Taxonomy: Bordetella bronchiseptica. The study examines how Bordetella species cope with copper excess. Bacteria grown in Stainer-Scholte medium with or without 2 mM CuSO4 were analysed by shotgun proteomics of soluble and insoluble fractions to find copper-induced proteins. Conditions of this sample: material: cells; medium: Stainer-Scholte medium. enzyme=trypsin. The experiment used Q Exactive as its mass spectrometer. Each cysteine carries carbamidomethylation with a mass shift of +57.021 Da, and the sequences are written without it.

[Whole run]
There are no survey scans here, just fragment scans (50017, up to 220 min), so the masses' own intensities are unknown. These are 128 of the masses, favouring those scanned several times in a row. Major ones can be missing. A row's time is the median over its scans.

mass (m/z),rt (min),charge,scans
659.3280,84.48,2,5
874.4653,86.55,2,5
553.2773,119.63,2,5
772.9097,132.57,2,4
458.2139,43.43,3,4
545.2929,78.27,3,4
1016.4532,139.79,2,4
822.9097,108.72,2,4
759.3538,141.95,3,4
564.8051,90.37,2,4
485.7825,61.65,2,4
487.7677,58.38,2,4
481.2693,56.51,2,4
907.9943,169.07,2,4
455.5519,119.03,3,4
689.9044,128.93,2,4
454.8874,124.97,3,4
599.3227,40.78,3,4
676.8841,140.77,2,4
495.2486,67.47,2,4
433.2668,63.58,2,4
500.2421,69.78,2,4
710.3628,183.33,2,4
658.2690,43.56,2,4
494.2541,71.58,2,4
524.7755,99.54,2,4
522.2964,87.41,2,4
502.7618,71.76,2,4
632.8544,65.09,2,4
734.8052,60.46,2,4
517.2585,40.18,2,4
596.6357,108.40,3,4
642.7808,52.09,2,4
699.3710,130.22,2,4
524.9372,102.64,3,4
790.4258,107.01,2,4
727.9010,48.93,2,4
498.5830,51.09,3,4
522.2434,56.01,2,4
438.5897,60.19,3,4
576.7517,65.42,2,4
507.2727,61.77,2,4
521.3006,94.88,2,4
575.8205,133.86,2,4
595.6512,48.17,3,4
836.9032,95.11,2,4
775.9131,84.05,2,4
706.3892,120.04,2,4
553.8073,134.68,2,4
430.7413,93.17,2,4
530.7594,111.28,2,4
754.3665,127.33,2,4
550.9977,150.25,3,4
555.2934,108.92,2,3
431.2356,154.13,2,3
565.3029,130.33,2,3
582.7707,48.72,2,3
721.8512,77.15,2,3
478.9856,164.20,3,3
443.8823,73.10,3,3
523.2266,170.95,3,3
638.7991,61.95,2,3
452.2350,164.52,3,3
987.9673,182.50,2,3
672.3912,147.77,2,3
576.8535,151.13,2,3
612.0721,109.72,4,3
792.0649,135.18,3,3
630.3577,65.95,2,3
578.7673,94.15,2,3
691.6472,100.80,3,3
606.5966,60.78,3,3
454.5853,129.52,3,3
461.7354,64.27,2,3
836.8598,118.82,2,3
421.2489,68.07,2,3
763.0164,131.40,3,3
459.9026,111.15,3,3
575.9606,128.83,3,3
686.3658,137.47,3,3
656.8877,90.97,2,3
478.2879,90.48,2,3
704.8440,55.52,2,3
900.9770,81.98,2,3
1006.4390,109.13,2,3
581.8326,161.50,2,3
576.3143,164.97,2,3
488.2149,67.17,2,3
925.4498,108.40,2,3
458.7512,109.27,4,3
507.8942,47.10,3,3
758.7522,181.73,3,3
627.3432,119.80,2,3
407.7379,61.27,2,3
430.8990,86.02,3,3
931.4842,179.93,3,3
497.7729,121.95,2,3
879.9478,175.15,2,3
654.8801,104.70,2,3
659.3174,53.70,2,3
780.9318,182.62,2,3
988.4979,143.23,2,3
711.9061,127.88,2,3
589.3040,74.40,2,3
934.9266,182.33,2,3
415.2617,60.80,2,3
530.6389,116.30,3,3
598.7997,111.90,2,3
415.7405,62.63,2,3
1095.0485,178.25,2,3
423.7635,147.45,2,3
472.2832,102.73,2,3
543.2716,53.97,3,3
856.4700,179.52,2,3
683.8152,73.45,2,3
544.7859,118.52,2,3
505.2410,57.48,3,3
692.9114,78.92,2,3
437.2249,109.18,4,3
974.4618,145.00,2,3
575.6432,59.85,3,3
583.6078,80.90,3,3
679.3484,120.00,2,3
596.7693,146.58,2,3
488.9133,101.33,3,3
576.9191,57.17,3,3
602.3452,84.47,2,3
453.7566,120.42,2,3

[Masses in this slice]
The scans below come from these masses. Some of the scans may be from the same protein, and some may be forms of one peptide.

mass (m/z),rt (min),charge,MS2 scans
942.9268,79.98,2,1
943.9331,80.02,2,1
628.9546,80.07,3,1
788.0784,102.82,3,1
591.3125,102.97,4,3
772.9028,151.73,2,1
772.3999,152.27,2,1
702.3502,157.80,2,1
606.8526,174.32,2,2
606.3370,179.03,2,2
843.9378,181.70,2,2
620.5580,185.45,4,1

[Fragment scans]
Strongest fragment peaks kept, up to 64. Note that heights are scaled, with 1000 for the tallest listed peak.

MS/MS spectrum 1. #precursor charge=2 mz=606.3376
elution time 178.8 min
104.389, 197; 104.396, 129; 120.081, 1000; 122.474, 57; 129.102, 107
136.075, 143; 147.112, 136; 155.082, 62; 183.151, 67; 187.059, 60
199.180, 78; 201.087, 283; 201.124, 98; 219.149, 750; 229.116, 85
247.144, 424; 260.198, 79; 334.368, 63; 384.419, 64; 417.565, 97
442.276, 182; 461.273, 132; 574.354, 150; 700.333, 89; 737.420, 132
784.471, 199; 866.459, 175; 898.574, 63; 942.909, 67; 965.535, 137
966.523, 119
Peaks accounted for:
  147.112 y1 +K
  260.198 y2 +L
  461.273 y4 +SN
  574.354 y5 +L
  737.420 y6 +Y
  866.459 y7 +E
  965.535 y8 +V
  247.144 b2 +VF
  129.102 y1-H2O
  219.149 a2
  201.124 internal LS
  229.116 internal VE
  120.081 Imm-F
  136.075 Imm-Y
Potential peptides:
- VFVEYLSNLK, near certain, 99%

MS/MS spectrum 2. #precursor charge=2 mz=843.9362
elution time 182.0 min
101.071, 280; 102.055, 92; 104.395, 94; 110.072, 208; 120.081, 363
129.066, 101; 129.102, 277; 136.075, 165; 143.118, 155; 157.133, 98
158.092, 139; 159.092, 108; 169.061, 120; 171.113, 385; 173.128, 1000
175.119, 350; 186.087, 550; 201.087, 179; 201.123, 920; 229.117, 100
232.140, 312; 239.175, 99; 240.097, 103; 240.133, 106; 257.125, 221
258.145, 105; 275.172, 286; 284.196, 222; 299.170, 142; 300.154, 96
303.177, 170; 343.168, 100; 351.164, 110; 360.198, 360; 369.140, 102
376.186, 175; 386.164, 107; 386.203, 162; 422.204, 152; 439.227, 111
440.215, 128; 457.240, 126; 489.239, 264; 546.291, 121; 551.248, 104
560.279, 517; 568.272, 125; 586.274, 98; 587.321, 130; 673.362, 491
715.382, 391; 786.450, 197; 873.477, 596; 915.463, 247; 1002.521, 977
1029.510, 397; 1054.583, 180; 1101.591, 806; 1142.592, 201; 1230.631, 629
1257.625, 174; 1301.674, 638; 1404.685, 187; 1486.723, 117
Peaks accounted for:
  175.119 y1 +R
  232.140 y2 +G
  360.198 y3 +Q
  489.239 y4 +E
  560.279 y5 +A
  673.362 y6 +L
  786.450 y7 +I
  873.477 y8 +S
  1002.521 y9 +E
  1101.591 y10 +V
  1230.631 y11 +E
  1301.674 y12 +A
  201.123 b2 +SL
  258.145 b3 +G
  386.203 b4 +Q
  457.240 b5 +A
  158.092 y1-NH3
  240.133 b3-H2O
  439.227 b5-H2O
  440.215 b5-NH3
  568.272 b6-H2O
  173.128 a2
  143.118 internal LG-CO
  171.113 internal LG
  186.087 internal GQ
  201.087 internal AE
  229.117 internal EV
  257.125 internal GQA
  299.170 internal LGQ
  300.154 internal AEV
  386.164 internal GQAE
  101.071 Imm-Q
  102.055 Imm-E
Potential peptides:
- SLGQAEVESILAEQGR, near certain, 99%

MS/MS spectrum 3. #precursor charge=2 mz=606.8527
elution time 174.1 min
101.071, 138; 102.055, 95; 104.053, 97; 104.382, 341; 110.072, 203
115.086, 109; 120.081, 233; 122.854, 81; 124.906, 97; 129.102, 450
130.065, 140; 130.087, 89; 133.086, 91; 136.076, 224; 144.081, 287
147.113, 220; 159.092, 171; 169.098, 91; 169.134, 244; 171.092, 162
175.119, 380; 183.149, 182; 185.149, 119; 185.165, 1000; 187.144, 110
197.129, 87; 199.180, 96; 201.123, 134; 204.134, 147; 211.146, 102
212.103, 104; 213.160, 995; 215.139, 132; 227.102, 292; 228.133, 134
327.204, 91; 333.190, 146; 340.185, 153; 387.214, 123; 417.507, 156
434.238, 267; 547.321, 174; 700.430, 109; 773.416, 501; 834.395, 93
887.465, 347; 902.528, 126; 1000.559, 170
Peaks accounted for:
  147.113 y1 +K
  333.190 y2 +W
  434.238 y3 +T
  547.321 y4 +I
  773.416 y6 +PE
  387.214 y6 2+
  887.465 y7 +N
  1000.559 y8 +I
  213.160 b2 +VL
  129.102 y1-H2O
  130.087 y1-NH3
  185.165 a2
  187.144 internal IT-CO
  197.129 internal IT-H2O
  212.103 internal NP
  215.139 internal IT
  227.102 internal PE
  228.133 internal IN
  340.185 internal PEI
  102.055 Imm-E
  159.092 Imm-W
Potential peptides:
- VLINPEITWK, near certain, 99%

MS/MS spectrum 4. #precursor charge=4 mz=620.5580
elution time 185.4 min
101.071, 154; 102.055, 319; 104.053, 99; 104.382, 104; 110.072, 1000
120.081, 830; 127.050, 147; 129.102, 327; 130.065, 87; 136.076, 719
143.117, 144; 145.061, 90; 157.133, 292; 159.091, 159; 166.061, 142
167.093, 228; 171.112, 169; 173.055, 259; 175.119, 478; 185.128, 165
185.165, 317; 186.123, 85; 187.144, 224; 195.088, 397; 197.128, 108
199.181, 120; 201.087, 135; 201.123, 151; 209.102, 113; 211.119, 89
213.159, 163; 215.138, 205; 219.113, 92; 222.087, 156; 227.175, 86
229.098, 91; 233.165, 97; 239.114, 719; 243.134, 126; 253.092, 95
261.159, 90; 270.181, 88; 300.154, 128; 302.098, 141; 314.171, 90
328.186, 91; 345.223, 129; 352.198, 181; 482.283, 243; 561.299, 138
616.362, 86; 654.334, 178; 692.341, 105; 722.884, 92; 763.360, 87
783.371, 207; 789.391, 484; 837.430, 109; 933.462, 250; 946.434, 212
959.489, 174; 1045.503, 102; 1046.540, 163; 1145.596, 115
Peaks accounted for:
  175.119 y1 +R
  345.223 y3 +AV
  482.283 y4 +H
  654.334 y6 +GD
  783.371 y7 +E
  946.434 y8 +Y
  1045.503 y9 +V
  239.114 b2 +TH
  352.198 b3 +I
  211.119 a2
  314.171 internal VDV
  328.186 internal IVD
  102.055 Imm-E
  110.072 Imm-H
  120.081 Imm-F
  136.076 Imm-Y
  159.091 Imm-W
Potential peptides:
- THIVDVWDHAFLVYEGDHAVR, very likely, 90%
Looks chimeric with: GDELEAVVLGIDTDKER/3 at m/z 620.32, with b2 173.055, b3 302.098, y6 763.360, y8 933.462, y9 1046.540

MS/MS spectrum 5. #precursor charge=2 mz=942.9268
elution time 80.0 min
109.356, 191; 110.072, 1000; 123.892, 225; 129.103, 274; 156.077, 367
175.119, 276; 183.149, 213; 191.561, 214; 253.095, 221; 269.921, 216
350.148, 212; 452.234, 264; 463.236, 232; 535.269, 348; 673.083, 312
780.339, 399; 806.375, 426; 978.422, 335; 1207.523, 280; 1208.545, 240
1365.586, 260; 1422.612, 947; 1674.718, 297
Peaks accounted for:
  175.119 y1 +R
  535.269 y4 +SWS
  806.375 y7 +AAE
  978.422 y9 +GD
  1207.523 y11 +TQ
  1365.586 y13 +GT
  1422.612 y14 +G
  780.339 y15 2+ +H
  1674.718 y16 +D
  463.236 b4
  183.149 a2
  110.072 Imm-H
Potential peptides:
- LPDHGGTTQGDAAESWSR, near certain, 99%

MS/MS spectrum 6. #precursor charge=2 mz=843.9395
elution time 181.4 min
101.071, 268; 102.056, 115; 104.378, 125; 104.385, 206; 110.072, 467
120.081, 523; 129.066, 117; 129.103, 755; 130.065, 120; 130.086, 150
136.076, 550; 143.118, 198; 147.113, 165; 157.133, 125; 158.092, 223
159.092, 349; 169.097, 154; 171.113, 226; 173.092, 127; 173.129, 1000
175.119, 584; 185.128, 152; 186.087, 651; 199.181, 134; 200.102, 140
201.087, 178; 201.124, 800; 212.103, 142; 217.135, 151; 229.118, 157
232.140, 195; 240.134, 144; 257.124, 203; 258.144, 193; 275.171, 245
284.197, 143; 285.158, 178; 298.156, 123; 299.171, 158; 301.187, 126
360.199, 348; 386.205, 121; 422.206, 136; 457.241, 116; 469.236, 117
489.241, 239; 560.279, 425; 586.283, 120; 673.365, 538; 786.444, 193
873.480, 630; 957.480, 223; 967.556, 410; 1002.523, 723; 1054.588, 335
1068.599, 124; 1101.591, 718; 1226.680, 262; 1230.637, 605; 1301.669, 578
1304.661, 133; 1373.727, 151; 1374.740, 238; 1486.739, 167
Same precursor as scan 2. Shared peaks include that scan's y5, y6, y7, y8, y9, y10, y11 and y12.
Peaks accounted for:
  175.119 y1 +R
  232.140 y2 +G
  360.199 y3 +Q
  489.241 y4 +E
  560.279 y5 +A
  673.365 y6 +L
  786.444 y7 +I
  873.480 y8 +S
  1002.523 y9 +E
  1101.591 y10 +V
  1230.637 y11 +E
  1301.669 y12 +A
  1486.739 y14 +GQ
  201.124 b2 +SL
  258.144 b3 +G
  386.205 b4 +Q
  457.241 b5 +A
  586.283 b6 +E
  158.092 y1-NH3
  240.134 b3-H2O
  173.129 a2
  143.118 internal LG-CO
  157.133 internal LA-CO
  171.113 internal LG
  173.092 internal AE-CO
  185.128 internal LA
  186.087 internal GQ
  200.102 internal QA
  201.087 internal AE
  229.118 internal EV
  257.124 internal GQA
  299.171 internal LGQ
  101.071 Imm-Q
  102.056 Imm-E
Potential peptides:
- SLGQAEVESILAEQGR, near certain, 99%

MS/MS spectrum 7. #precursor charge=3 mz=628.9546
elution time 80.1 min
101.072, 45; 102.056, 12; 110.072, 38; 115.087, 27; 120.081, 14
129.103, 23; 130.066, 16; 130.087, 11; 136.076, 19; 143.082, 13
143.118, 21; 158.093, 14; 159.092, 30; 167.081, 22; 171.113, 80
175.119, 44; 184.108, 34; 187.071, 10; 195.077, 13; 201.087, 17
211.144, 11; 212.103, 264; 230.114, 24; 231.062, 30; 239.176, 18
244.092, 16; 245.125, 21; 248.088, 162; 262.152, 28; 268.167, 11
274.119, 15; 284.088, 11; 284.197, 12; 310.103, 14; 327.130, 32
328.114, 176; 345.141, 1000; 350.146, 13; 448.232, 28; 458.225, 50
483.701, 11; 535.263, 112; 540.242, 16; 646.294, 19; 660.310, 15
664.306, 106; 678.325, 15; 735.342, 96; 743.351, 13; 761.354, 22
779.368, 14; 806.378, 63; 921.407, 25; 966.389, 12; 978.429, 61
Same neutral mass as scan 5, at another charge and at about the same time. Recurring here: scan 5's y1, y4, y7 and y9.
Peaks accounted for:
  175.119 y1 +R
  262.152 y2 +S
  448.232 y3 +W
  535.263 y4 +S
  664.306 y5 +E
  735.342 y6 +A
  806.378 y7 +A
  921.407 y8 +D
  978.429 y9 +G
  211.144 b2 +LP
  678.325 b7
  779.368 b8 +T
  540.242 b11 2+ +QGD
  158.093 y1-NH3
  245.125 y2-NH3
  646.294 y5-H2O
  660.310 b7-H2O
  761.354 b8-H2O
  244.092 internal GDA
  350.146 internal PDH
  101.072 Imm-Q
  102.056 Imm-E
  110.072 Imm-H
  159.092 Imm-W
Potential peptides:
- LPDHGGTTQGDAAESWSR, near certain, 99%

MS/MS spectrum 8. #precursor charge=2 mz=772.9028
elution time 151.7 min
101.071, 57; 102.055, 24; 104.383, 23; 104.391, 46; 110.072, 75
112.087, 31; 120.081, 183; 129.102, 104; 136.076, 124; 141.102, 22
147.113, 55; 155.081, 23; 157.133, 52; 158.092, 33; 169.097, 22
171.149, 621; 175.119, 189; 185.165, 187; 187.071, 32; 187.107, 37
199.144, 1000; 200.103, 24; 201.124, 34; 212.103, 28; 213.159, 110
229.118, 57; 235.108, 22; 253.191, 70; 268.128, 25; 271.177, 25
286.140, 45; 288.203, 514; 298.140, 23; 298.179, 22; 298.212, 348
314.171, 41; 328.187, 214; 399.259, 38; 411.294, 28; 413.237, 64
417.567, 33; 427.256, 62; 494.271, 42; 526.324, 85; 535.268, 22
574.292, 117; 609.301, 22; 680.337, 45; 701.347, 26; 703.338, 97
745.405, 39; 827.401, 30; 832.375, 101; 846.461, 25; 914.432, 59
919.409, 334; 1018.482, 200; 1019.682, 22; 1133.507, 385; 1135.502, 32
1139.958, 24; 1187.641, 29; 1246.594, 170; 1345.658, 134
Peaks accounted for:
  175.119 y1 +R
  288.203 y2 +L
  574.292 y5 +GND
  703.338 y6 +E
  832.375 y7 +E
  919.409 y8 +S
  1018.482 y9 +V
  1133.507 y10 +D
  1246.594 y11 +I
  1345.658 y12 +V
  199.144 b2 +VV
  298.212 b3 +V
  411.294 b4 +I
  526.324 b5 +D
  158.092 y1-NH3
  271.177 y2-NH3
  171.149 a2
  169.097 internal VS-H2O
  185.165 internal VI-CO
  187.071 internal EG
  187.107 internal VS
  201.124 internal ID-CO
  213.159 internal VI
  229.118 internal ID
  328.187 internal VID
  427.256 internal VVID
  102.055 Imm-E
  112.087 Imm-R-NH3
Potential peptides:
- VVVIDVSEEGNDLR with an M+1 precursor, near certain, 99%

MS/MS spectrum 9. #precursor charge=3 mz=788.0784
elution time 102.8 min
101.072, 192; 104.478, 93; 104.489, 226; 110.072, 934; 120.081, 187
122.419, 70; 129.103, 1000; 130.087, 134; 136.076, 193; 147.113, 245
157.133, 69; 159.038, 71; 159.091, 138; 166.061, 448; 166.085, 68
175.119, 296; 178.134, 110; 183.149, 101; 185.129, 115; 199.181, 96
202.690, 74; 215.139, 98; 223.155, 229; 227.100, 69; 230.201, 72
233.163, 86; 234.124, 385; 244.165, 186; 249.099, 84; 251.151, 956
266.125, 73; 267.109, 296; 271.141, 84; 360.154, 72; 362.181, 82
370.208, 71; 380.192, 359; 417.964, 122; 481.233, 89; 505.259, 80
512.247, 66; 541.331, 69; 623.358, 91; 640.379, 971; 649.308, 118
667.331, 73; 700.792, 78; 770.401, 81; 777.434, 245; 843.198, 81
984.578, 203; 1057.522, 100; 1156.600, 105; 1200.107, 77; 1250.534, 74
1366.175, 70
Peaks accounted for:
  175.119 y1 +R
  640.379 y6
  777.434 y7 +H
  1156.600 y10 +NHQ
  251.151 b2 +LH
  380.192 b3 +E
  623.358 y6-NH3
  362.181 b3-H2O
  649.308 b5-H2O
  223.155 a2
  249.099 internal HE-H2O
  266.125 internal HQ
  267.109 internal HE
  101.072 Imm-Q
  110.072 Imm-H
  159.091 Imm-W
Potential peptides:
- LHETWLQAQVNHQHPPAVTR, very likely, 90%

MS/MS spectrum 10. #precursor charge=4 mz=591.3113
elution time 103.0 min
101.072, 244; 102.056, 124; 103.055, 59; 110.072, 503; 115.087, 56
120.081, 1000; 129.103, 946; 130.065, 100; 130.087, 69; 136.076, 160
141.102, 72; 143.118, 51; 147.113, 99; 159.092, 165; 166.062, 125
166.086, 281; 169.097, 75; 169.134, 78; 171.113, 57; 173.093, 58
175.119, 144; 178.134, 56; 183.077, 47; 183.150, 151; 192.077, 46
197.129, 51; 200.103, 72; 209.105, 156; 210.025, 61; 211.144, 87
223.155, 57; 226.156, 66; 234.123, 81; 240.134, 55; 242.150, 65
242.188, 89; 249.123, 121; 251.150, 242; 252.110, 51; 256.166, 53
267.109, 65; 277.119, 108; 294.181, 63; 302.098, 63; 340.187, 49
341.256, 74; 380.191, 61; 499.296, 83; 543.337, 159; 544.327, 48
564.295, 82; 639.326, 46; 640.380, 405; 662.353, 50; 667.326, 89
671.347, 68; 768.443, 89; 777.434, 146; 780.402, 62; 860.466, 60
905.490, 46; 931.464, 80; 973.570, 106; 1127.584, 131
Same neutral mass as scan 9, in a different charge state and at about the same time. The peaks in common include scan 9's b2, b3, y1, y6 and y7.
Peaks accounted for:
  175.119 y1 +R
  640.380 y6
  777.434 y7 +H
  905.490 y8 +Q
  251.150 b2 +LH
  380.191 b3 +E
  667.326 b5 +TW
  780.402 b6 +L
  223.155 a2
  639.326 a5
  101.072 Imm-Q
  102.056 Imm-E
  110.072 Imm-H
  159.092 Imm-W
Potential peptides:
- LHETWLQAQVNHQHPPAVTR, very likely, 90%

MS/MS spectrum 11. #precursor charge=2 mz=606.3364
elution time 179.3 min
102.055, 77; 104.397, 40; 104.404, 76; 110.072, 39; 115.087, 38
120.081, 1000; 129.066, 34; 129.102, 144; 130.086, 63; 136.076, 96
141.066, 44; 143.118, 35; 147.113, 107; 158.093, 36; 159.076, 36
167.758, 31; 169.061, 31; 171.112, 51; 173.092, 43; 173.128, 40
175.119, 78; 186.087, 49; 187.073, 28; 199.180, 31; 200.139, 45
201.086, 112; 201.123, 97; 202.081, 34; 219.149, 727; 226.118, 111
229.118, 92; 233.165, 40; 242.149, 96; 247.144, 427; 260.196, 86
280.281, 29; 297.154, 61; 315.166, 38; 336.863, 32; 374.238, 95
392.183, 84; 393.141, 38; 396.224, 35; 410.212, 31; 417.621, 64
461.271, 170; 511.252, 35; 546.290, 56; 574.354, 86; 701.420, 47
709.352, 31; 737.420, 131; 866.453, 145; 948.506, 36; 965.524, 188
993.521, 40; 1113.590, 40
The same precursor as scan 1. Recurring here: scan 1's b2, y1, y2, y4, y5, y6, y7 and y8.
Peaks accounted for:
  147.113 y1 +K
  260.196 y2 +L
  374.238 y3 +N
  461.271 y4 +S
  574.354 y5 +L
  737.420 y6 +Y
  866.453 y7 +E
  965.524 y8 +V
  247.144 b2 +VF
  129.102 y1-H2O
  130.086 y1-NH3
  948.506 y8-NH3
  219.149 a2
  173.128 internal LS-CO
  201.123 internal LS
  202.081 internal SN
  229.118 internal VE
  297.154 internal LSN-H2O
  315.166 internal LSN
  392.183 internal VEY
  102.055 Imm-E
  120.081 Imm-F
  136.076 Imm-Y
Potential peptides:
- VFVEYLSNLK, near certain, 99%

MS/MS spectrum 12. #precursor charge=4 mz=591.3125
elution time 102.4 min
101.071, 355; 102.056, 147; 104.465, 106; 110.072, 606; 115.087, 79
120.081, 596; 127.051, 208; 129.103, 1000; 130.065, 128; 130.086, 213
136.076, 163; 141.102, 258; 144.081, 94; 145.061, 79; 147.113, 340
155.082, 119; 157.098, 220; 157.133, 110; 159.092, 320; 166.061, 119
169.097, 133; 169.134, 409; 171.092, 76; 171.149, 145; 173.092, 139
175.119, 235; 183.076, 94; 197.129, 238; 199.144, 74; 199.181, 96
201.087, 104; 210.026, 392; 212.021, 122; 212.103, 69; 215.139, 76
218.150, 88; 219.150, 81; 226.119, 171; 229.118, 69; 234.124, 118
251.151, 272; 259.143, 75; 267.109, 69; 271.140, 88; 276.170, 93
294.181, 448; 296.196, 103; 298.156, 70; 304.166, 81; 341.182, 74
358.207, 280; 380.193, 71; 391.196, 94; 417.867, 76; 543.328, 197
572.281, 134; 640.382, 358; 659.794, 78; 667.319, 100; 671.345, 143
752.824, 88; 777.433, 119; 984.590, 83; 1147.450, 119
The same precursor as scan 10. Shared peaks include scan 10's b2, b3, b5, y1, y6 and y7.
Peaks accounted for:
  175.119 y1 +R
  276.170 y2 +T
  543.328 y5 +PAV
  640.382 y6 +P
  777.433 y7 +H
  251.151 b2 +LH
  380.193 b3 +E
  667.319 b5 +TW
  259.143 y2-NH3
  358.207 y3-NH3
  101.071 Imm-Q
  102.056 Imm-E
  110.072 Imm-H
  159.092 Imm-W
Potential peptides:
- LHETWLQAQVNHQHPPAVTR, very likely, 90%

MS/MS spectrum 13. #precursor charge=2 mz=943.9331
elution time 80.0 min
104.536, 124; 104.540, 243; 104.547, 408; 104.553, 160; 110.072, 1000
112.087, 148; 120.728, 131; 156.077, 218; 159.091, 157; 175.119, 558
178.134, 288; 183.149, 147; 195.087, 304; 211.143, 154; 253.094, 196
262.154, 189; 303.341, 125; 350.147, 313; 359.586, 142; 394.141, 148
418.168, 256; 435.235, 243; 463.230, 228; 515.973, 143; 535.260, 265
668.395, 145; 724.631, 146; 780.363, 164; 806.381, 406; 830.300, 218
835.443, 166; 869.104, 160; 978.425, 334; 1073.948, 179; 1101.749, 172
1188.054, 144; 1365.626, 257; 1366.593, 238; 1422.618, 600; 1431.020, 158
Peaks accounted for:
  175.119 y1 +R
  262.154 y2 +S
  535.260 y4 +SW
  806.381 y7 +AAE
  978.425 y9 +GD
  1365.626 y13
  1422.618 y14 +G
  211.143 b2 +LP
  463.230 b4 +DH
  183.149 a2
  435.235 a4
  195.087 internal HG
  253.094 internal DH
  350.147 internal PDH
  110.072 Imm-H
  112.087 Imm-R-NH3
  159.091 Imm-W
Potential peptides:
- LPDHGGTTQGDAAESWSR with an M+2 precursor, very likely, 90%

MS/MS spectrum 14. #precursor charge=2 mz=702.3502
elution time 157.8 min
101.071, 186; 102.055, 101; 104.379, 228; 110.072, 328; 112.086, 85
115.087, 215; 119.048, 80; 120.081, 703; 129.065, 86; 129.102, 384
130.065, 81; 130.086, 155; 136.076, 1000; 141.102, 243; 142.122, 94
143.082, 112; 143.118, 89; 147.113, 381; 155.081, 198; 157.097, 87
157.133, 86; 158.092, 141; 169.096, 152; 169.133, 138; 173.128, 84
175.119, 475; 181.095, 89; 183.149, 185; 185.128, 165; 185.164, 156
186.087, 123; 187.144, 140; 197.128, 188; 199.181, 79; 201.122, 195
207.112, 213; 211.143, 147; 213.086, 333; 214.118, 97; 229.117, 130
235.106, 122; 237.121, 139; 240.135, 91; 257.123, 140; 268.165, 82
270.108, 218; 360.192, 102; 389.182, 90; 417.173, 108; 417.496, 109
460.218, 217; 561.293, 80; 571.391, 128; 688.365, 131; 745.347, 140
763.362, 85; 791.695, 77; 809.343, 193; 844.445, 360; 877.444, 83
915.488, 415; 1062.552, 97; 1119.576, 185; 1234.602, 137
Peaks accounted for: none made
Potential peptides: none found
Seems to contain ions of: APDGFAGVEEAALR/2 at m/z 701.85, with b2 169.096, y1 175.119, y6 688.365, y9 915.488, y10 1062.552, y11 1119.576, y12 1234.602

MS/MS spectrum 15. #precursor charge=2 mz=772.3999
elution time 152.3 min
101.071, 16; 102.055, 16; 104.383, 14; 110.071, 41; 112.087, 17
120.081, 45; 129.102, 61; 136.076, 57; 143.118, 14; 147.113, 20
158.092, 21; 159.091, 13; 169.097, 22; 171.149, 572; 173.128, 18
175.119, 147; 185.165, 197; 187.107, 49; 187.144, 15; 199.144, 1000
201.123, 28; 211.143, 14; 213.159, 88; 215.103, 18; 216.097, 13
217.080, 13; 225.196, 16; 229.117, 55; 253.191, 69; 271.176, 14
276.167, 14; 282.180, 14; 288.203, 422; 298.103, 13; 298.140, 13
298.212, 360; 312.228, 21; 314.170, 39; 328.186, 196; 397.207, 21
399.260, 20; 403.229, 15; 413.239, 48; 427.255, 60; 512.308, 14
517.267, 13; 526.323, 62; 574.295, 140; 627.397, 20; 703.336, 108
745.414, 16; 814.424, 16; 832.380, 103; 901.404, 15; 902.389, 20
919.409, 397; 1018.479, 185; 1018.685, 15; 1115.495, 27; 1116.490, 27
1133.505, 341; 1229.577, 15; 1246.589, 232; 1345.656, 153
Peaks accounted for:
  175.119 y1 +R
  288.203 y2 +L
  403.229 y3 +D
  517.267 y4 +N
  574.295 y5 +G
  703.336 y6 +E
  832.380 y7 +E
  919.409 y8 +S
  1018.479 y9 +V
  1133.505 y10 +D
  1246.589 y11 +I
  1345.656 y12 +V
  199.144 b2 +VV
  298.212 b3 +V
  526.323 b5 +ID
  158.092 y1-NH3
  271.176 y2-NH3
  901.404 y8-H2O
  902.389 y8-NH3
  1115.495 y10-H2O
  171.149 a2
  169.097 internal VS-H2O
  185.165 internal VI-CO
  187.107 internal VS
  201.123 internal ID-CO
  213.159 internal VI
  215.103 internal DV
  217.080 internal SE
  229.117 internal ID
  312.228 internal VVI
  328.186 internal VID
  427.255 internal VVID
  102.055 Imm-E
  112.087 Imm-R-NH3
  1116.490 y10-H2O M+1
Potential peptides:
- VVVIDVSEEGNDLR, near certain, 99%

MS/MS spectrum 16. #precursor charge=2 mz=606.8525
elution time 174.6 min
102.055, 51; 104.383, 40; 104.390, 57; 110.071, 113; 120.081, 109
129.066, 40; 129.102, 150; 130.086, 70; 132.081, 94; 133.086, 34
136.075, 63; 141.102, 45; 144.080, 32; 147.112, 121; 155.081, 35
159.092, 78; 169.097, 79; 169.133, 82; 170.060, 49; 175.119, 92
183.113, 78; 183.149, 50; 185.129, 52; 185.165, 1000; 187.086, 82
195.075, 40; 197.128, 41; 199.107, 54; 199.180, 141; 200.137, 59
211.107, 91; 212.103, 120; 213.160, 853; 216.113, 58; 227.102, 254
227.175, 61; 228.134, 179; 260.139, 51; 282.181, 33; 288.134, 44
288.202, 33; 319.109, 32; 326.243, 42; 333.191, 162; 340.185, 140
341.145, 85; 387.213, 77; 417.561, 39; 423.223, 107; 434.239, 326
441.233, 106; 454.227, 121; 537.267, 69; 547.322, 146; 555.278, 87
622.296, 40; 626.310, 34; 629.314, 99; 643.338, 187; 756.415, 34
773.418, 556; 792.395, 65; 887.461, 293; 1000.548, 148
Same precursor as scan 3. Recurring here: that scan's y1, y2, y3, y4, y6, y6 2+, y7 and y8.
Peaks accounted for:
  147.112 y1 +K
  333.191 y2 +W
  434.239 y3 +T
  547.322 y4 +I
  773.418 y6 +PE
  387.213 y6 2+
  887.461 y7 +N
  1000.548 y8 +I
  213.160 b2 +VL
  326.243 b3 +I
  129.102 y1-H2O
  130.086 y1-NH3
  185.165 a2
  199.107 internal PE-CO
  199.180 internal LI-CO
  200.137 internal IN-CO
  212.103 internal NP
  227.102 internal PE
  227.175 internal LI
  228.134 internal IN
  260.139 internal TW-CO
  288.134 internal TW
  340.185 internal PEI
  341.145 internal NPE
  441.233 internal PEIT
  454.227 internal INPE
  102.055 Imm-E
  159.092 Imm-W
Potential peptides:
- VLINPEITWK, near certain, 99%

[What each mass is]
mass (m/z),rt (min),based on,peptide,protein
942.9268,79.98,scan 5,LPDHGGTTQGDAAESWSR,hslO
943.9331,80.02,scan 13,LPDHGGTTQGDAAESWSR with an M+2 precursor,hslO
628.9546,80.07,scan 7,LPDHGGTTQGDAAESWSR,hslO
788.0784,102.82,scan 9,LHETWLQAQVNHQHPPAVTR,hslO
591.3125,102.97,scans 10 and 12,LHETWLQAQVNHQHPPAVTR,hslO
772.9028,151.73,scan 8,VVVIDVSEEGNDLR with an M+1 precursor,def1
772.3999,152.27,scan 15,VVVIDVSEEGNDLR,def1
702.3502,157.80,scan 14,unknown,-
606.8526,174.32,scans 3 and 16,VLINPEITWK,def1
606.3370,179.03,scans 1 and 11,VFVEYLSNLK,def1
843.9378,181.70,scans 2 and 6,SLGQAEVESILAEQGR,hslO
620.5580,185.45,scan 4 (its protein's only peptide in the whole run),THIVDVWDHAFLVYEGDHAVR,queD (rests on one peptide)

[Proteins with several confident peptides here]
- Scans 1, 3, 8, 11, 15 and 16: 3 peptides of Peptide deformylase 1 (def1, Q7WQS9). These scans cover residues 58-81 and 143-152 of its 170 residues.
- Scans 2, 5, 6, 7, 9, 10, 12 and 13: 3 peptides of 33 kDa chaperonin (hslO, A0ABR4RIK2). These scans cover residues 22-41, 178-195 and 251-266 of its 304 residues.